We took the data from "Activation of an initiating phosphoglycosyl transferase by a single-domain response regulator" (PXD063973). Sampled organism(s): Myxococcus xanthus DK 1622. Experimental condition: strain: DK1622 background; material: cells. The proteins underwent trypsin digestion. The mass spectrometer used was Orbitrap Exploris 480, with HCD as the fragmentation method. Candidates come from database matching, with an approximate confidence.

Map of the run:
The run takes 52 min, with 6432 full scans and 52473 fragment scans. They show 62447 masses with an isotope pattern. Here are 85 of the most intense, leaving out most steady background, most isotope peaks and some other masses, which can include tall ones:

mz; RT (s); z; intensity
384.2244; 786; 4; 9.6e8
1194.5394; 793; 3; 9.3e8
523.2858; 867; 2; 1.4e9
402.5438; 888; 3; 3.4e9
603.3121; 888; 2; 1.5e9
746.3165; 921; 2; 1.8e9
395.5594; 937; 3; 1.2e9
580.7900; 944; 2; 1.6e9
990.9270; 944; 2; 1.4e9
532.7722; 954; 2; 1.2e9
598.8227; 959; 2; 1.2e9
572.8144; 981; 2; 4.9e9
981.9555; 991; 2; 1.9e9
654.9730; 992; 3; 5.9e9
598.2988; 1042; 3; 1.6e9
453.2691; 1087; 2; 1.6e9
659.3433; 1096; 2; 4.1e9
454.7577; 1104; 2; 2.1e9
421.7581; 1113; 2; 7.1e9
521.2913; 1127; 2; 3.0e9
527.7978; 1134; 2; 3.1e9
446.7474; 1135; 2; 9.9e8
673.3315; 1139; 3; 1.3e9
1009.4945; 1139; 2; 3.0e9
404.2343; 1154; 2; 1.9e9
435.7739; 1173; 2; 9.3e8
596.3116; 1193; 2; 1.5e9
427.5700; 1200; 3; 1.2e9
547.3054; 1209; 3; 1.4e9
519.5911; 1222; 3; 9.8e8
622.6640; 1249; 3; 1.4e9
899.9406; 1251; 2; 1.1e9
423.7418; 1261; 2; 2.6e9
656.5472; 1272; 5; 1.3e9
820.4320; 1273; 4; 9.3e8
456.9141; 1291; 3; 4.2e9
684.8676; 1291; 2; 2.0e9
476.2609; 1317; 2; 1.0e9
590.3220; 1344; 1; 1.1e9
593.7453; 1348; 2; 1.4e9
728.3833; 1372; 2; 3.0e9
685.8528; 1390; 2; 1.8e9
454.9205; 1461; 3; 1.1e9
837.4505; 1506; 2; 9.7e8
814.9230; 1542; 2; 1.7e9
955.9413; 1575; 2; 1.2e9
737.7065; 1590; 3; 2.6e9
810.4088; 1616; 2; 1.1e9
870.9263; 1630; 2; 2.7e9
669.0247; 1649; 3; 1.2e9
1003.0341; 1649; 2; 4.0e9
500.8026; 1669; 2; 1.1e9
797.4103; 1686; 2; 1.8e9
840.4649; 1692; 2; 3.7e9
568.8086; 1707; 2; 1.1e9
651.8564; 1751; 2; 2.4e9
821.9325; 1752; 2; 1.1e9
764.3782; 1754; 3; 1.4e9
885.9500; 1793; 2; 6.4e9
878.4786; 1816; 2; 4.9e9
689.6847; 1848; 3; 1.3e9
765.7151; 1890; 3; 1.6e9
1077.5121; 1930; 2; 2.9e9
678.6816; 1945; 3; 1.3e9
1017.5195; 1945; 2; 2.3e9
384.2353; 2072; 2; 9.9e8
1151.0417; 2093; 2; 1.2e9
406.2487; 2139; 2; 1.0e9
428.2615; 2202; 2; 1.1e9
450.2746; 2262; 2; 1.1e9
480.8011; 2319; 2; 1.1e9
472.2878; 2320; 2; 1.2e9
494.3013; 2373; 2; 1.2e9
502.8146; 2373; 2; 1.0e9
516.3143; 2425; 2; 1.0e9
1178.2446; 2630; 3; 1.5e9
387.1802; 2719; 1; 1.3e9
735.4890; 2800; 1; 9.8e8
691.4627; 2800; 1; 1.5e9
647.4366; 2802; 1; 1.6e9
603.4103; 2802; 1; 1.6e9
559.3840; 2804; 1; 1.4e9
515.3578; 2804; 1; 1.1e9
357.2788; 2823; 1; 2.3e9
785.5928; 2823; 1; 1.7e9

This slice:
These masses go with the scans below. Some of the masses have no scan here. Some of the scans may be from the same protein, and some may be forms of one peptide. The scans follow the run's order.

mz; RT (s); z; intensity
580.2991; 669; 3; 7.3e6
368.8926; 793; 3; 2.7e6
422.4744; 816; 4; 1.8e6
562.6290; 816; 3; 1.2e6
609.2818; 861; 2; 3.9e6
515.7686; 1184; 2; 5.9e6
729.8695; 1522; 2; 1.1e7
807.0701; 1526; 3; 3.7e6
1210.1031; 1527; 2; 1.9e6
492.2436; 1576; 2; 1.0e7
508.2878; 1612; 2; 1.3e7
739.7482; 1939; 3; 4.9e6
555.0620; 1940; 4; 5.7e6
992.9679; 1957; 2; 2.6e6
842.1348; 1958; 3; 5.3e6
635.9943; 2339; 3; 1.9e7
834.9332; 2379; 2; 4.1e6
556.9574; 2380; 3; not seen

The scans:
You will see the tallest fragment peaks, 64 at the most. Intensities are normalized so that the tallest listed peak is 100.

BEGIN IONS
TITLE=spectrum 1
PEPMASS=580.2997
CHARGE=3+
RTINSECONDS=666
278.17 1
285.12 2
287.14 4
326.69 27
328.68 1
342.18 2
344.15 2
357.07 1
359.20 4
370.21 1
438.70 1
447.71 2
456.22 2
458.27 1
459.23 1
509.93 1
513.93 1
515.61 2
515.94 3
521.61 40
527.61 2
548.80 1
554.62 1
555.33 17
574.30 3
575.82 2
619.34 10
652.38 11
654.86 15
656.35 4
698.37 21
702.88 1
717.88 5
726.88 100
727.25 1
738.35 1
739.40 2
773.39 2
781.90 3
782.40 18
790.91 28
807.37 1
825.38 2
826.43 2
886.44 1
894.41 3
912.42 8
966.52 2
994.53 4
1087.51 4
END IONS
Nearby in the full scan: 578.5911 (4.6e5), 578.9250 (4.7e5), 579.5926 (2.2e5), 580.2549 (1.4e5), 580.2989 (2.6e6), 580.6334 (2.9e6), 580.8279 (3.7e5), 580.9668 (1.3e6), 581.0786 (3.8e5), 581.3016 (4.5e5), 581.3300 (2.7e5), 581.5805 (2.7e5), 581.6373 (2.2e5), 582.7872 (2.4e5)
Ions assigned:
| m/z | ion |
|---|---|
| 359.20 | y3 +PSR |
| 458.27 | y4 +V |
| 555.33 | y5 +P |
| 278.17 | y5++ |
| 652.38 | y6 +P |
| 326.69 | y6++ |
| 739.40 | y7 +S |
| 370.21 | y7++ |
| 994.53 | y10 +PAS |
| 575.82 | y11++ +R |
| 619.34 | y12++ +S |
| 654.86 | y13++ +A |
| 698.37 | y14++ +S |
| 726.88 | y15++ +G |
| 790.91 | y16++ +Q |
| 527.61 | y16+++ |
| 287.14 | b3 +SAQ |
| 344.15 | b4 +G |
| 1087.51 | b12 |
| 342.18 | y3-NH3 |
| 717.88 | y15-H2O++ |
| 781.90 | y16-H2O++ |
| 782.40 | y16-NH3++ |
| 825.38 | b9-NH3 |
| 574.30 | parent-H2O+++ |
Assignment: SAQGSASRPASSPPVPSR, 0.99
From: Protein kinase domain protein (MXAN_2077, Q1DAL7)

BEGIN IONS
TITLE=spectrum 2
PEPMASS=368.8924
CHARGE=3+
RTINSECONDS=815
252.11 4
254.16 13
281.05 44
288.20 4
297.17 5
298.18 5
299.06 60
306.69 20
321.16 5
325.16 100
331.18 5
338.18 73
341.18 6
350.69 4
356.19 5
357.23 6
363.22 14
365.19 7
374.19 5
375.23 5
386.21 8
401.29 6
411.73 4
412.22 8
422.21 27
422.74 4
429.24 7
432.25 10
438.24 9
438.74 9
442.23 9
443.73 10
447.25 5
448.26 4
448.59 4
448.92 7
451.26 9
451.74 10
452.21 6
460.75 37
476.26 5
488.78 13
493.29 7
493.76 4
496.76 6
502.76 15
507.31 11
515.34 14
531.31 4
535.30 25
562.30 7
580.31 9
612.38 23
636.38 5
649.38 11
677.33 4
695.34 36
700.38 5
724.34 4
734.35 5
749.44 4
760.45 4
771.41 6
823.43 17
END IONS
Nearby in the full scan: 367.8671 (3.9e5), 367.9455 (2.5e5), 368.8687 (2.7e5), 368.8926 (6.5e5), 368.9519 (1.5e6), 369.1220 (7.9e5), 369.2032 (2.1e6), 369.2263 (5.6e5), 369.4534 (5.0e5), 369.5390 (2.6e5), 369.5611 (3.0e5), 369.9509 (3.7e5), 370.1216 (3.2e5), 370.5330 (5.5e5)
Ions assigned:
| m/z | ion |
|---|---|
| 288.20 | y2 +LR |
| 401.29 | y3 +L |
| 515.34 | y4 +N |
| 612.38 | y5 +P |
| 306.69 | y5++ |
| 749.44 | y6 +H |
| 375.23 | y6++ |
| 432.25 | y7++ +N |
| 488.78 | y8++ +L |
| 493.29 | b4 |
| 298.18 | y5-NH3++ |
| 476.26 | b4-NH3 |
| 363.22 | parent-NH3+++ |
Assignment: KLNHPNLLR, 0.99
From: Protein kinase domain protein (MXAN_2077, Q1DAL7)

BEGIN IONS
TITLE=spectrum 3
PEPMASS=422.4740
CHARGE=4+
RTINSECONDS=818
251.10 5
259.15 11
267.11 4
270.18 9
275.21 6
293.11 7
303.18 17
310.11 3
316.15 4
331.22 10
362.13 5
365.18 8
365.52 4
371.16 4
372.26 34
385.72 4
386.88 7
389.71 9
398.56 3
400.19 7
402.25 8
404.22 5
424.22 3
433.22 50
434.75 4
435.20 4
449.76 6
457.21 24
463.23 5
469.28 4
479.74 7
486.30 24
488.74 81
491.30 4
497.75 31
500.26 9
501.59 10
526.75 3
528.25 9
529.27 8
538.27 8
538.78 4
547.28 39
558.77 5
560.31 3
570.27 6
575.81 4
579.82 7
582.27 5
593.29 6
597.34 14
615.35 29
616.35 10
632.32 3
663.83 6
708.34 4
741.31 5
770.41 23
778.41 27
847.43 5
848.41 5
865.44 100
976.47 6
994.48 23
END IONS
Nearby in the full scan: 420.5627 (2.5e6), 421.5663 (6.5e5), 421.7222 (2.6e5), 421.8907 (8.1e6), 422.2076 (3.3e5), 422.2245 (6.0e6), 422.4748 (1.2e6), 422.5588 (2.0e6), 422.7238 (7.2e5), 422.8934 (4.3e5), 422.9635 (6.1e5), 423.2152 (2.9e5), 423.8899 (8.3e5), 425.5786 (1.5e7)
Ions assigned:
| m/z | ion |
|---|---|
| 303.18 | y3 +AGR |
| 402.25 | y4 +V |
| 616.35 | y6 +DV |
| 770.41 | y8 +PG |
| 385.72 | y8++ |
| 449.76 | y9++ +K |
| 579.82 | y11++ +PY |
| 386.88 | y11+++ |
| 400.19 | b4 |
| 457.21 | b5 +G |
| 528.25 | b6 +A |
| 593.29 | b12++ |
| 500.26 | a6 |
Assignment: RGADGAPYKPGDVVAGR via the M+1 peak, 0.99
From: Protein kinase domain protein (MXAN_2077, Q1DAL7)

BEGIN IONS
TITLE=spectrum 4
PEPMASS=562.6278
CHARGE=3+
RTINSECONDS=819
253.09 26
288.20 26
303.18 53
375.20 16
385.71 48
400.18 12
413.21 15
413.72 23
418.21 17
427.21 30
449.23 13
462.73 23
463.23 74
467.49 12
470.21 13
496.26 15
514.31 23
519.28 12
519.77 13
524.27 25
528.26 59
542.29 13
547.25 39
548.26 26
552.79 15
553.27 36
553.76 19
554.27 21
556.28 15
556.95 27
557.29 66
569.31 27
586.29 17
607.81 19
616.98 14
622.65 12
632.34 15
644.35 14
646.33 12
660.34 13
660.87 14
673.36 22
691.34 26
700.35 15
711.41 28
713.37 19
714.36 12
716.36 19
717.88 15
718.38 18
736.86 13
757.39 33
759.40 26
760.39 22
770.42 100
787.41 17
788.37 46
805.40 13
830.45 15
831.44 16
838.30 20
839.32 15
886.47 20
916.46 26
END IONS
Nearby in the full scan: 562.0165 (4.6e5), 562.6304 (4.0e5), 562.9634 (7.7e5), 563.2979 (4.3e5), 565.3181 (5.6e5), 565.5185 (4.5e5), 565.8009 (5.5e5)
Ions assigned:
| m/z | ion |
|---|---|
| 303.18 | y3 +AGR |
| 673.36 | y7 |
| 770.42 | y8 +P |
| 385.71 | y8++ |
| 528.26 | b6 |
| 788.37 | b8 +PY |
| 916.46 | b9 +K |
| 556.95 | parent-NH3+++ |
Assignment: RGADGAPYKPGDVVAGR, 0.90
From: Protein kinase domain protein (MXAN_2077, Q1DAL7)

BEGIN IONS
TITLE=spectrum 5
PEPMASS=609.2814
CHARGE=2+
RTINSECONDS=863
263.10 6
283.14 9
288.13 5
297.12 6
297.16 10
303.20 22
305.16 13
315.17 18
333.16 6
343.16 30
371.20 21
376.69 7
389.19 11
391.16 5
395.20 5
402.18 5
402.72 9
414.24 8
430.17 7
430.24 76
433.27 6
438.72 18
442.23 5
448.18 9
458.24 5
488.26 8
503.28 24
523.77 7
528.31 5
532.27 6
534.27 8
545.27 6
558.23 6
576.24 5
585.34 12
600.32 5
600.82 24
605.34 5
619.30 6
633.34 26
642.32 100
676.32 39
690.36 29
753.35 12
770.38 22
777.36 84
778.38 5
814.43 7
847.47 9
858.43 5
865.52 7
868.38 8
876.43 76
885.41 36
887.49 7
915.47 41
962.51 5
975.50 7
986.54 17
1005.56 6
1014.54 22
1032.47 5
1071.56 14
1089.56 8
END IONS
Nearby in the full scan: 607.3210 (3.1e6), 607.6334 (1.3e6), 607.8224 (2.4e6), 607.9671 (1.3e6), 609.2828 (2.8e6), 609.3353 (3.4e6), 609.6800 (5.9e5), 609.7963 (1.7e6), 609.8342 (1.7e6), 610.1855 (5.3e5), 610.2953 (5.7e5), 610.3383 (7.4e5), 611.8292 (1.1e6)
Ions assigned:
| m/z | ion |
|---|---|
| 430.24 | y4 |
| 545.27 | y5 +D |
| 642.32 | y6 +P |
| 770.38 | y7 +Q |
| 885.41 | y8 +D |
| 1032.47 | y9 +F |
| 333.16 | b4 |
| 448.18 | b5 +D |
| 576.24 | b6 +Q |
| 753.35 | y7-NH3 |
| 376.69 | y7-H2O++ |
| 868.38 | y8-NH3 |
| 430.17 | b5-H2O |
| 558.23 | b6-H2O |
| 305.16 | a4 |
| 391.16 | FDQ internal |
Assignment: GGAFDQPDPASR, 0.99
From: Protein kinase domain protein (MXAN_2077, Q1DAL7)
Probably co-isolated: RVDYVGPQVGK/2 at m/z 609.34, with y3 303.20, b3 371.20, y5 528.31, b4 534.27, y6 585.34, b5 633.34, b6 690.36, y8 847.47, b8 915.47, b9 1014.54, b10 1071.56

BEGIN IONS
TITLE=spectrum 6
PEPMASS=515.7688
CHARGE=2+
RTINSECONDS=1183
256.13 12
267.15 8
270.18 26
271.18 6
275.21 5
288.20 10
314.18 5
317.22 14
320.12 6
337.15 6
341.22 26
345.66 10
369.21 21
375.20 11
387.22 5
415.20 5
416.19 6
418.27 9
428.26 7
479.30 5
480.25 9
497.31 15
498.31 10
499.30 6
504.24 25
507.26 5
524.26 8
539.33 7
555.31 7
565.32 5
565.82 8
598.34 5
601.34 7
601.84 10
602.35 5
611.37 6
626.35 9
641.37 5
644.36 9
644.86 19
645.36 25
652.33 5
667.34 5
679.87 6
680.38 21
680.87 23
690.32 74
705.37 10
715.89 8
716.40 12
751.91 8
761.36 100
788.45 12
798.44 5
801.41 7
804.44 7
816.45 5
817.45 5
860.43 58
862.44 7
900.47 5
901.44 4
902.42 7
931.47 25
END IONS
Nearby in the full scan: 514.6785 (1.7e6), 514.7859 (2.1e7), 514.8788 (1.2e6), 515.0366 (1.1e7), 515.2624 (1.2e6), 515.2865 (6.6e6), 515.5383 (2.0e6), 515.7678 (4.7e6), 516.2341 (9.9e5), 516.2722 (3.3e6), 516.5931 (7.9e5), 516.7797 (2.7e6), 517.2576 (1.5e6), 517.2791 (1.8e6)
Ions assigned:
| m/z | ion |
|---|---|
| 375.20 | y3 +EAR |
| 504.24 | y4 +E |
| 690.32 | y5 +W |
| 345.66 | y5++ |
| 761.36 | y6 +A |
| 860.43 | y7 +V |
| 931.47 | y8 +A |
| 270.18 | b3 +VAV |
| 341.22 | b4 +A |
| 337.15 | y5-NH3++ |
Assignment: VAVAWEEAR, 0.99
From: Protein kinase domain protein (MXAN_2077, Q1DAL7)

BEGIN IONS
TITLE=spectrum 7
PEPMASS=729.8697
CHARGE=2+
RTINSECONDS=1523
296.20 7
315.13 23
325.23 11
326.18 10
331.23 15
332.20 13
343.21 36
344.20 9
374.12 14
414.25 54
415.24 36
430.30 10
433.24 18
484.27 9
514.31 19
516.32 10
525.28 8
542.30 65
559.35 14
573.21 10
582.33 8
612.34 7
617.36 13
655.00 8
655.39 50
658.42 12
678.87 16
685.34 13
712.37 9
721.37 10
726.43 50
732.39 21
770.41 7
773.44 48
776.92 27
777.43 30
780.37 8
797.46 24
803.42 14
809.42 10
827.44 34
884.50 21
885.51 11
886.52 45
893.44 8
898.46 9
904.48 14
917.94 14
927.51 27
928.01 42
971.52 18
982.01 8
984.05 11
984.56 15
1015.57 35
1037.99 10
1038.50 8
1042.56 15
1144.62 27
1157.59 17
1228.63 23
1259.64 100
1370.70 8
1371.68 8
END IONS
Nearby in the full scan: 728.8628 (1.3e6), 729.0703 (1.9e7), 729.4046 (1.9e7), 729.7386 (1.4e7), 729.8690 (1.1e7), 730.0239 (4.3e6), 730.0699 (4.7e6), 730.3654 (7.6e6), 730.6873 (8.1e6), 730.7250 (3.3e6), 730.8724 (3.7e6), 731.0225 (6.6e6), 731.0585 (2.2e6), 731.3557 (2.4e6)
Ions assigned:
| m/z | ion |
|---|---|
| 331.23 | y3 +ALK |
| 430.30 | y4 +V |
| 559.35 | y5 +E |
| 658.42 | y6 +V |
| 773.44 | y7 +D |
| 886.52 | y8 +I |
| 1015.57 | y9 +E |
| 1144.62 | y10 +E |
| 1259.64 | y11 +D |
| 315.13 | b3 +AQD |
| 573.21 | b5 +EE |
| 685.34 | y12-H2O++ |
| 374.12 | DEE internal |
Assignment: AQDEEIDVEVALK, 0.99
From: Protein kinase domain protein (MXAN_2077, Q1DAL7)
Probably co-isolated: AFITVTPVKADASSAALQAPAR/3 at m/z 729.07, with b3 332.20, y3 343.21, y4 414.25, b4 433.24, y5 542.30, y6 655.39, y7 726.43, y8 797.46, y9 884.50, y10 971.52, y11 1042.56, y12 1157.59, y13 1228.63

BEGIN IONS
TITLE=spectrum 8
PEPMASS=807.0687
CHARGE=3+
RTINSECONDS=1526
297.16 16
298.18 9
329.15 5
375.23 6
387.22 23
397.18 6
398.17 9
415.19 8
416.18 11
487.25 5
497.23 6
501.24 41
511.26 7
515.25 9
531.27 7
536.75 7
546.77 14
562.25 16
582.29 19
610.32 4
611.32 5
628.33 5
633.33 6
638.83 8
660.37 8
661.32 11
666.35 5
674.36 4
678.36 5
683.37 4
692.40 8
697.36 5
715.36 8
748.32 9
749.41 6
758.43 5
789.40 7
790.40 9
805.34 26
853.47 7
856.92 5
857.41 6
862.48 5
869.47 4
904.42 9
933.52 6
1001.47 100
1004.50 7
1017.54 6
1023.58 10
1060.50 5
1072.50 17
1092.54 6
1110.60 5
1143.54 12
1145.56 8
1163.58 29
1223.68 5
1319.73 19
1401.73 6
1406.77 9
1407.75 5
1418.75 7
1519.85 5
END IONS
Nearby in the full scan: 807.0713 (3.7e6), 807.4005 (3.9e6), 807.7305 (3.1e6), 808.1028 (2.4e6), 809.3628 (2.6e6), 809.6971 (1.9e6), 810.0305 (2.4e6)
Ions assigned:
| m/z | ion |
|---|---|
| 531.27 | y5 |
| 748.32 | y7 +GC(+57.02) |
| 805.34 | y8 +G |
| 904.42 | y9 +V |
| 1001.47 | y10 +P |
| 501.24 | y10++ |
| 1072.50 | y11 +A |
| 536.75 | y11++ |
| 1143.54 | y12 +A |
| 415.19 | b5 |
| 611.32 | b7 +PV |
| 1092.54 | b14 |
| 1163.58 | b15 +A |
| 1418.75 | b18 +LAA |
| 397.18 | b5-H2O |
| 398.17 | b5-NH3 |
| 1145.56 | b15-H2O |
Assignment: GQGTAPVAGPGGAAALAAPVGGC(+57.02)PAGMR, 0.90
From: Protein kinase domain protein (MXAN_2077, Q1DAL7)

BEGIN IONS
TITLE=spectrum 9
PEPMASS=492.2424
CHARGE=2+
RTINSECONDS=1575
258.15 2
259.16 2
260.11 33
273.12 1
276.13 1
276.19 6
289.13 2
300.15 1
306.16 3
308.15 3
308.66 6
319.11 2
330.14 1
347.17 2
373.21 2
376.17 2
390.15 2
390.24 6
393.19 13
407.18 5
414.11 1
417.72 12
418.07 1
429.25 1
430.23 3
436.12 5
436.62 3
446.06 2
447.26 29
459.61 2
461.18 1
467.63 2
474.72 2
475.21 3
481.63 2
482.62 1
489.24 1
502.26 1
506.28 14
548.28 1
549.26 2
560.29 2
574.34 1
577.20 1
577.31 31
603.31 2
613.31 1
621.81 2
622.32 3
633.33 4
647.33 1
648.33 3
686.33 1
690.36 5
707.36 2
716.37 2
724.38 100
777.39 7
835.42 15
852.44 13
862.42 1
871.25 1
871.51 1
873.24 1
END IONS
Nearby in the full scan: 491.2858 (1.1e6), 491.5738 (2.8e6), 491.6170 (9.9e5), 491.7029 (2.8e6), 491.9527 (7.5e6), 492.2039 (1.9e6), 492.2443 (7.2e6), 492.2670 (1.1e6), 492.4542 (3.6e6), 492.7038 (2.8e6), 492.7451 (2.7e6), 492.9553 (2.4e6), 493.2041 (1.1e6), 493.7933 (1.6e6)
Ions assigned:
| m/z | ion |
|---|---|
| 306.16 | y2 +MR |
| 393.19 | y3 +S |
| 506.28 | y4 +L |
| 577.31 | y5 +A |
| 724.38 | y6 +F |
| 852.44 | y7 +Q |
| 260.11 | b2 +MQ |
| 407.18 | b3 +F |
| 289.13 | y2-NH3 |
| 376.17 | y3-NH3 |
| 560.29 | y5-NH3 |
| 707.36 | y6-NH3 |
| 835.42 | y7-NH3 |
| 417.72 | y7-H2O++ |
| 390.15 | b3-NH3 |
| 461.18 | b4-NH3 |
| 276.13 | QF internal |
| 347.17 | QFA internal |
Assignment: MQFALSMR, 0.99
From: Protein kinase domain protein (MXAN_2077, Q1DAL7)

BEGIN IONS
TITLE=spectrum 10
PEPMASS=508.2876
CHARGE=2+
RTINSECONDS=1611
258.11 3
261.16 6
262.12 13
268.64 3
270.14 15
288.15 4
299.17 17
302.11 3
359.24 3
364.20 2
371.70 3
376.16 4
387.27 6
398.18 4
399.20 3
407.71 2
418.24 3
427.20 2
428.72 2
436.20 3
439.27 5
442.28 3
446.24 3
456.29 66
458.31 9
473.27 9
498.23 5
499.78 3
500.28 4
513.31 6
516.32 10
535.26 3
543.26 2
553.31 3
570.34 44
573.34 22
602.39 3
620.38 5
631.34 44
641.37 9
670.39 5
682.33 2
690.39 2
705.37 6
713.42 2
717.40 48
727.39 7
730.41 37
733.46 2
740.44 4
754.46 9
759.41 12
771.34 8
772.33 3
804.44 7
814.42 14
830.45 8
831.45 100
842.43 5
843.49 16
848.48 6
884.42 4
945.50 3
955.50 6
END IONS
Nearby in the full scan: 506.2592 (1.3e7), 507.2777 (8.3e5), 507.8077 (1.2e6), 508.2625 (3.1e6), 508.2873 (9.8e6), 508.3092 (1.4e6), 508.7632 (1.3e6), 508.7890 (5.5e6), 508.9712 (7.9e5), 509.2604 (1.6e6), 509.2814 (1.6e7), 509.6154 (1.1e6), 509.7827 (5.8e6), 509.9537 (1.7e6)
Ions assigned:
| m/z | ion |
|---|---|
| 359.24 | y3 +LAR |
| 456.29 | y4 +P |
| 570.34 | y5 +N |
| 717.40 | y6 +F |
| 831.45 | y7 +N |
| 299.17 | b3 +ALN |
| 446.24 | b4 +F |
| 439.27 | y4-NH3 |
| 553.31 | y5-NH3 |
| 814.42 | y7-NH3 |
| 407.71 | y7-NH3++ |
| 543.26 | b5-NH3 |
| 418.24 | a4 |
| 499.78 | parent-NH3++ |
| 262.12 | NF internal |
| 376.16 | NFN internal |
| 500.28 | parent-NH3++ 13C |
Assignment: ALNFNPLAR, 0.99
From: Protein kinase domain protein (MXAN_2077, Q1DAL7)

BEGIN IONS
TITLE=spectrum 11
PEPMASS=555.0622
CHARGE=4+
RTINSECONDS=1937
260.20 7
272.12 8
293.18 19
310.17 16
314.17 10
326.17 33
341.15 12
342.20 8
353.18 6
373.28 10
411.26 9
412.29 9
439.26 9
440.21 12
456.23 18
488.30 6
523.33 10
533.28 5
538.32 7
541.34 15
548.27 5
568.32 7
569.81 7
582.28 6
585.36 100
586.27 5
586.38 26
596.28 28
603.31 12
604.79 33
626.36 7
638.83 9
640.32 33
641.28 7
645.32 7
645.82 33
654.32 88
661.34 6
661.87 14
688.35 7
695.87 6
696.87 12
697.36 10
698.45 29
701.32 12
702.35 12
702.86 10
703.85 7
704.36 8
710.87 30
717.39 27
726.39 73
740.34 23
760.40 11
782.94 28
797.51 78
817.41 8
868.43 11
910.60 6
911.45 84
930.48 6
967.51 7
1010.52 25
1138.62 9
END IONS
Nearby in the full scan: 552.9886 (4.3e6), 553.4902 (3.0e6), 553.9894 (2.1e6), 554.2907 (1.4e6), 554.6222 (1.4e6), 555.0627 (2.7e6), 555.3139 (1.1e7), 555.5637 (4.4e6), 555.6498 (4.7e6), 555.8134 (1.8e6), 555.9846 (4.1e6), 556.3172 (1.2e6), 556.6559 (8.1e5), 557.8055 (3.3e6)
Ions assigned:
| m/z | ion |
|---|---|
| 260.20 | y2 +LK |
| 373.28 | y3 +L |
| 488.30 | y4 +D |
| 585.36 | y5 +P |
| 293.18 | y5++ |
| 698.45 | y6 +L |
| 797.51 | y7 +V |
| 910.60 | y8 +I |
| 740.34 | b7 |
| 868.43 | b8 +K |
| 604.79 | b11++ +PEN |
| 654.32 | b12++ +V |
| 710.87 | b13++ +I |
| 760.40 | b14++ +V |
| 596.28 | b11-NH3++ |
| 645.32 | b12-H2O++ |
| 645.82 | b12-NH3++ |
| 702.35 | b13-NH3++ |
| 326.17 | LPD internal |
| 341.15 | PEN internal |
| 439.26 | LPDL internal |
Assignment: FGPHSDVKPENVIVLPDLLK, 0.99
From: Protein kinase domain protein (MXAN_2077, Q1DAL7)
Probably co-isolated: VLEALKVPLDFEYK/3 at m/z 555.32, with y2 310.17, b3 342.20, y7 911.45, y8 1010.52, y9 1138.62

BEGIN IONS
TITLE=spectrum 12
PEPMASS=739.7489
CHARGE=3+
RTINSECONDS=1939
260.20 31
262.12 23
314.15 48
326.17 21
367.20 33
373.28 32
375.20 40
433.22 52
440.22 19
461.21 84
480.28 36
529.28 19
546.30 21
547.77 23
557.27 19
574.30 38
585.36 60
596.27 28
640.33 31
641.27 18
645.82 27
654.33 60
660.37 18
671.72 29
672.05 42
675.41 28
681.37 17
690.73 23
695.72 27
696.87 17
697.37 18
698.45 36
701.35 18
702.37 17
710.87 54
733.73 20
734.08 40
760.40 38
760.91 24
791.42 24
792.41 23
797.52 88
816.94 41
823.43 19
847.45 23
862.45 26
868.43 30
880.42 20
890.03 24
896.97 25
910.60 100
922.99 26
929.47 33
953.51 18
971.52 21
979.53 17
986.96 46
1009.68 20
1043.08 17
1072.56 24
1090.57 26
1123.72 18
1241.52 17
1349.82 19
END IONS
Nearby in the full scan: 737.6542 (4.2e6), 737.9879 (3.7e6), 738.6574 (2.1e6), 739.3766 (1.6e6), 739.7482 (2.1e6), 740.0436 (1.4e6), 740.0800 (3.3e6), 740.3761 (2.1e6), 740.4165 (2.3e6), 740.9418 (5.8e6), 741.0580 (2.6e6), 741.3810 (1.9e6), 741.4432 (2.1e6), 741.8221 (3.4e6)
Same neutral mass as scan 11, in a different charge state and at about the same time. The peaks in common include that scan's b13++, b14++, y2, y3, y5, y6, y7 and y8.
Ions assigned:
| m/z | ion |
|---|---|
| 260.20 | y2 +LK |
| 373.28 | y3 +L |
| 585.36 | y5 +PD |
| 698.45 | y6 +L |
| 797.52 | y7 +V |
| 910.60 | y8 +I |
| 1009.68 | y9 +V |
| 1123.72 | y10 +N |
| 1349.82 | y12 +PE |
| 675.41 | y12++ |
| 890.03 | y16++ |
| 671.72 | y18+++ +PH |
| 690.73 | y19+++ +G |
| 641.27 | b6 |
| 868.43 | b8 +VK |
| 547.77 | b10++ +PE |
| 654.33 | b12++ +NV |
| 710.87 | b13++ +I |
| 760.40 | b14++ +V |
| 816.94 | b15++ +L |
| 922.99 | b17++ +PD |
| 979.53 | b18++ +L |
| 596.27 | b11-NH3++ |
| 645.82 | b12-NH3++ |
| 702.37 | b13-NH3++ |
| 734.08 | parent-NH3+++ |
| 326.17 | LPD internal |
Assignment: FGPHSDVKPENVIVLPDLLK, 0.99
From: Protein kinase domain protein (MXAN_2077, Q1DAL7)

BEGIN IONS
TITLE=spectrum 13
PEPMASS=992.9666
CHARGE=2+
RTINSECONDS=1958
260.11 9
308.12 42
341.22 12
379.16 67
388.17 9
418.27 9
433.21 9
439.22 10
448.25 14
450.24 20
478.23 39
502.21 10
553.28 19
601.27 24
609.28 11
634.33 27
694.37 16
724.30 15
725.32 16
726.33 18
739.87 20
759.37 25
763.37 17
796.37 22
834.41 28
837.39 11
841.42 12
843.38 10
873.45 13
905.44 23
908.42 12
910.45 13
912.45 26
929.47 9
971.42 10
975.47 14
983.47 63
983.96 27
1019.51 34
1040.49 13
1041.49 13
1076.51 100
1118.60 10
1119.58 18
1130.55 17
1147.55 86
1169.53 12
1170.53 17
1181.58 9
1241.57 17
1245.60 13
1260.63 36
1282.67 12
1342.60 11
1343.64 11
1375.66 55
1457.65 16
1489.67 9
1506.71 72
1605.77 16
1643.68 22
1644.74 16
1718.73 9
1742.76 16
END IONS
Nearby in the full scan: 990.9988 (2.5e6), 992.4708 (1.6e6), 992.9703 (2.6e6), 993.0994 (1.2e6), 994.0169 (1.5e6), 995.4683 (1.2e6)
Ions assigned:
| m/z | ion |
|---|---|
| 448.25 | y4 |
| 634.33 | y5 +W |
| 763.37 | y6 +E |
| 834.41 | y7 +A |
| 905.44 | y8 +A |
| 1019.51 | y9 +N |
| 1076.51 | y10 +G |
| 1147.55 | y11 +A |
| 1260.63 | y12 +L |
| 1375.66 | y13 +D |
| 1506.71 | y14 +M |
| 1605.77 | y15 +V |
| 308.12 | b3 +SGY |
| 379.16 | b4 +A |
| 478.23 | b5 +V |
| 609.28 | b6 +M |
| 724.30 | b7 +D |
| 837.39 | b8 +L |
| 908.42 | b9 +A |
| 1489.67 | y14-NH3 |
| 450.24 | a5 |
| 983.47 | parent-H2O++ |
| 983.96 | parent-NH3++ |
Assignment: SGYAVMDLAGNAAEWTATR via the M+1 peak, 0.99
From: Protein kinase domain protein (MXAN_2077, Q1DAL7)

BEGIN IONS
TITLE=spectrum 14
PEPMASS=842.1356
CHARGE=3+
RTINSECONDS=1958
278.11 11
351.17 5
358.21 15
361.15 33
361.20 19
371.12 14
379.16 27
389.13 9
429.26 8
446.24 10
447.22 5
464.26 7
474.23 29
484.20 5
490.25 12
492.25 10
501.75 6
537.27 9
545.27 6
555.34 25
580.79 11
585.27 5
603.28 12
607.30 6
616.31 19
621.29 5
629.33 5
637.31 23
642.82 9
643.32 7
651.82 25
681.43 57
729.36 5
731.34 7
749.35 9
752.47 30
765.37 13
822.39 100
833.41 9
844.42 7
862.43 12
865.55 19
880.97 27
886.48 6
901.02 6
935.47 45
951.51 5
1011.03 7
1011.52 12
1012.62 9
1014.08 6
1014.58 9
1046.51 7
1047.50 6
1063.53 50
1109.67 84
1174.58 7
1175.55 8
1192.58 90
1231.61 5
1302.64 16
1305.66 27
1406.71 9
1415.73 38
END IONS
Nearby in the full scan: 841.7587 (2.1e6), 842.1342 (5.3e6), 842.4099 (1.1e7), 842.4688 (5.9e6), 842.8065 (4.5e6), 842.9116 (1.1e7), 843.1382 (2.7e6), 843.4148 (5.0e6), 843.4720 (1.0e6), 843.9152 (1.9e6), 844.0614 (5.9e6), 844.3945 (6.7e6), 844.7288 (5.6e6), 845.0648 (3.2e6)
Ions assigned:
| m/z | ion |
|---|---|
| 681.43 | y7 |
| 752.47 | y8 +A |
| 865.55 | y9 +I |
| 1012.62 | y10 +F |
| 1109.67 | y11 +P |
| 555.34 | y11++ |
| 1231.61 | b12 |
| 616.31 | b12++ |
| 1302.64 | b13 +A |
| 651.82 | b13++ |
| 1415.73 | b14 +L |
| 607.30 | b12-H2O++ |
| 642.82 | b13-H2O++ |
| 643.32 | b13-NH3++ |
| 1011.03 | b20-NH3++ |
| 358.21 | LPF internal |
| 1011.52 | b20-NH3++ 13C |
Assignment: AASPAPQHLTEQALPFIAPPVVAAK, 0.90
From: Protein kinase domain protein (MXAN_2077, Q1DAL7)

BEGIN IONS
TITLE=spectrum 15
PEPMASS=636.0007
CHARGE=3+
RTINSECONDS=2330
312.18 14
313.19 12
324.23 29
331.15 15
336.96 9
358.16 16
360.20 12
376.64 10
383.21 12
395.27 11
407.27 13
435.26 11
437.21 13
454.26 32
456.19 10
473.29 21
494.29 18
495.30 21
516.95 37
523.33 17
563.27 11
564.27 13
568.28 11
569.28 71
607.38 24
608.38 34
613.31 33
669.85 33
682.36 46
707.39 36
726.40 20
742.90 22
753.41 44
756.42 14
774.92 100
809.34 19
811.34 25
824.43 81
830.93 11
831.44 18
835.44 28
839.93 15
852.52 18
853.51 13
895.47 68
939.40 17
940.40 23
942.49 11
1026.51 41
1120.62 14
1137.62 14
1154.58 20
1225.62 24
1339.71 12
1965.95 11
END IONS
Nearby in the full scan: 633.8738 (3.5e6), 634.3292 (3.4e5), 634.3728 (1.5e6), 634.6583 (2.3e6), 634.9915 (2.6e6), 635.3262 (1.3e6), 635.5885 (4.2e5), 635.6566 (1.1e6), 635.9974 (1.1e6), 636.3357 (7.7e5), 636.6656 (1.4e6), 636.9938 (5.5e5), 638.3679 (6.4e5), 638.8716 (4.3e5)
Ions assigned:
| m/z | ion |
|---|---|
| 312.18 | y2 +HR |
| 383.21 | y3 +A |
| 454.26 | y4 +A |
| 569.28 | y5 +D |
| 682.36 | y6 +L |
| 753.41 | y7 +A |
| 824.43 | y8 +A |
| 895.47 | y9 +A |
| 1026.51 | y10 +M |
| 1154.58 | y11 +Q |
| 1225.62 | y12 +A |
| 613.31 | y12++ |
| 669.85 | y13++ +L |
| 726.40 | y14++ +L |
| 774.92 | y15++ +P |
| 516.95 | y15+++ |
| 358.16 | b3 +EVE |
| 830.93 | y16-NH3++ |
| 437.21 | b4-H2O |
| 313.19 | LAQ internal |
| 324.23 | PLL internal |
| 331.15 | AQM internal |
| 523.33 | PLLAQ internal |
Assignment: EVEPLLAQMAAALDAAHR, 0.99
From: Protein kinase domain protein (MXAN_2077, Q1DAL7)

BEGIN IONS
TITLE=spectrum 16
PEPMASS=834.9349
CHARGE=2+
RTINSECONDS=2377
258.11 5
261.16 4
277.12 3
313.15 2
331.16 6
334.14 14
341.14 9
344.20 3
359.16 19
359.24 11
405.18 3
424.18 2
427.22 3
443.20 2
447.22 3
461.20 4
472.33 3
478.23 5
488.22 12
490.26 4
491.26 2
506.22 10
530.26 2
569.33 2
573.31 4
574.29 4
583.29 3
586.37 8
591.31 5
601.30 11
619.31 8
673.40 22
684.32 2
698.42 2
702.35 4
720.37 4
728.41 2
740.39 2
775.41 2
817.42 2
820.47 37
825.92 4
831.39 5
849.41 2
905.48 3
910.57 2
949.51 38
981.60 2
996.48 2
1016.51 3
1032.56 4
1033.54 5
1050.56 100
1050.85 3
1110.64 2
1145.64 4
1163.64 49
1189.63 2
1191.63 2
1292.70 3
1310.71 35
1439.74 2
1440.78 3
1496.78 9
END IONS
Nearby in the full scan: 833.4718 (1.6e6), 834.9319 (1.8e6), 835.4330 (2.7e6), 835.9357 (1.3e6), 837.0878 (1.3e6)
Ions assigned:
| m/z | ion |
|---|---|
| 359.24 | y3 +LAR |
| 472.33 | y4 +I |
| 586.37 | y5 +N |
| 673.40 | y6 +S |
| 820.47 | y7 +F |
| 949.51 | y8 +E |
| 1050.56 | y9 +T |
| 1163.64 | y10 +L |
| 1310.71 | y11 +F |
| 1439.74 | y12 +E |
| 1496.78 | y13 +G |
| 359.16 | b4 |
| 506.22 | b5 +F |
| 619.31 | b6 +L |
| 720.37 | b7 +T |
| 849.41 | b8 +E |
| 996.48 | b9 +F |
| 569.33 | y5-NH3 |
| 1032.56 | y9-H2O |
| 1033.54 | y9-NH3 |
| 1145.64 | y10-H2O |
| 1292.70 | y11-H2O |
| 740.39 | y13-NH3++ |
| 775.41 | y14-H2O++ |
| 341.14 | b4-H2O |
| 488.22 | b5-H2O |
| 601.30 | b6-H2O |
| 702.35 | b7-H2O |
| 831.39 | b8-H2O |
| 331.16 | a4 |
| 478.23 | a5 |
| 591.31 | a6 |
| 825.92 | parent-H2O++ |
| 258.11 | AGE internal |
| 261.16 | FL internal |
| 277.12 | EF internal |
| 334.14 | GEF internal |
| 405.18 | AGEF internal |
| 447.22 | GEFL internal |
Assignment: TAGEFLTEFSNILAR, 0.99
From: Protein kinase domain protein (MXAN_2077, Q1DAL7)

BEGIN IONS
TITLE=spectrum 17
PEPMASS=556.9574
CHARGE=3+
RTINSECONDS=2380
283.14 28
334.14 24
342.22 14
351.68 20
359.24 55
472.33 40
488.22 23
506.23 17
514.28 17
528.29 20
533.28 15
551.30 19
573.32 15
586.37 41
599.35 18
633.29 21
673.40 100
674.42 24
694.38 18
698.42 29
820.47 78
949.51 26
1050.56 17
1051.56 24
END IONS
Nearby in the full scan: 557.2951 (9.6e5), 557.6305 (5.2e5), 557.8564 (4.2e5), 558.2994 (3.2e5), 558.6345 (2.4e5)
The same neutral mass as scan 16, at another charge and at about the same time. The peaks in common include scan 16's b5, y3, y4, y5, y6, y7, y8 and y9.
Ions assigned:
| m/z | ion |
|---|---|
| 359.24 | y3 +LAR |
| 472.33 | y4 +I |
| 586.37 | y5 +N |
| 673.40 | y6 +S |
| 820.47 | y7 +F |
| 949.51 | y8 +E |
| 1050.56 | y9 +T |
| 506.23 | b5 |
| 342.22 | y3-NH3 |
| 573.32 | y10-H2O++ |
| 488.22 | b5-H2O |
| 334.14 | GEF internal |
Assignment: TAGEFLTEFSNILAR, 0.99
From: Protein kinase domain protein (MXAN_2077, Q1DAL7)

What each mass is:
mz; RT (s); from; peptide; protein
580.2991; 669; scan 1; SAQGSASRPASSPPVPSR; Protein kinase domain protein (Q1DAL7)
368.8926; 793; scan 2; KLNHPNLLR; Protein kinase domain protein (Q1DAL7)
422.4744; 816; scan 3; RGADGAPYKPGDVVAGR via the M+1 peak; Protein kinase domain protein (Q1DAL7)
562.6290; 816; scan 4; RGADGAPYKPGDVVAGR; Protein kinase domain protein (Q1DAL7)
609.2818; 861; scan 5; GGAFDQPDPASR; Protein kinase domain protein (Q1DAL7)
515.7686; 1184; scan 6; VAVAWEEAR; Protein kinase domain protein (Q1DAL7)
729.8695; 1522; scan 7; AQDEEIDVEVALK; Protein kinase domain protein (Q1DAL7)
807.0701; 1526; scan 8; GQGTAPVAGPGGAAALAAPVGGC(+57.02)PAGMR; Protein kinase domain protein (Q1DAL7)
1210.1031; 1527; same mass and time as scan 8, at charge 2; GQGTAPVAGPGGAAALAAPVGGC(+57.02)PAGMR; Protein kinase domain protein (Q1DAL7)
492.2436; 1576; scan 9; MQFALSMR; Protein kinase domain protein (Q1DAL7)
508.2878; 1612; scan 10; ALNFNPLAR; Protein kinase domain protein (Q1DAL7)
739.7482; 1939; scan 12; FGPHSDVKPENVIVLPDLLK; Protein kinase domain protein (Q1DAL7)
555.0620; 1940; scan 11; FGPHSDVKPENVIVLPDLLK; Protein kinase domain protein (Q1DAL7)
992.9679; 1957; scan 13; SGYAVMDLAGNAAEWTATR via the M+1 peak; Protein kinase domain protein (Q1DAL7)
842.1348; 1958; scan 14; AASPAPQHLTEQALPFIAPPVVAAK; Protein kinase domain protein (Q1DAL7)
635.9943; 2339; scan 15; EVEPLLAQMAAALDAAHR; Protein kinase domain protein (Q1DAL7)
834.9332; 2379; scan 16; TAGEFLTEFSNILAR; Protein kinase domain protein (Q1DAL7)
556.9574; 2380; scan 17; TAGEFLTEFSNILAR; Protein kinase domain protein (Q1DAL7)

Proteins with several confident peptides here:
- Scans 1, 2, 3, 4, 5, 6, 7, 8, 9, 10, 11, 12, 13, 14, 15, 16 and 17: 14 peptides of Protein kinase domain protein (MXAN_2077, Q1DAL7). These scans cover residues 38-54, 72-84, 98-105, 109-117, 158-195, 281-289, 292-306, 396-420, 424-441, 633-660, 710-718, 777-795 and 805-816 of its 842 residues.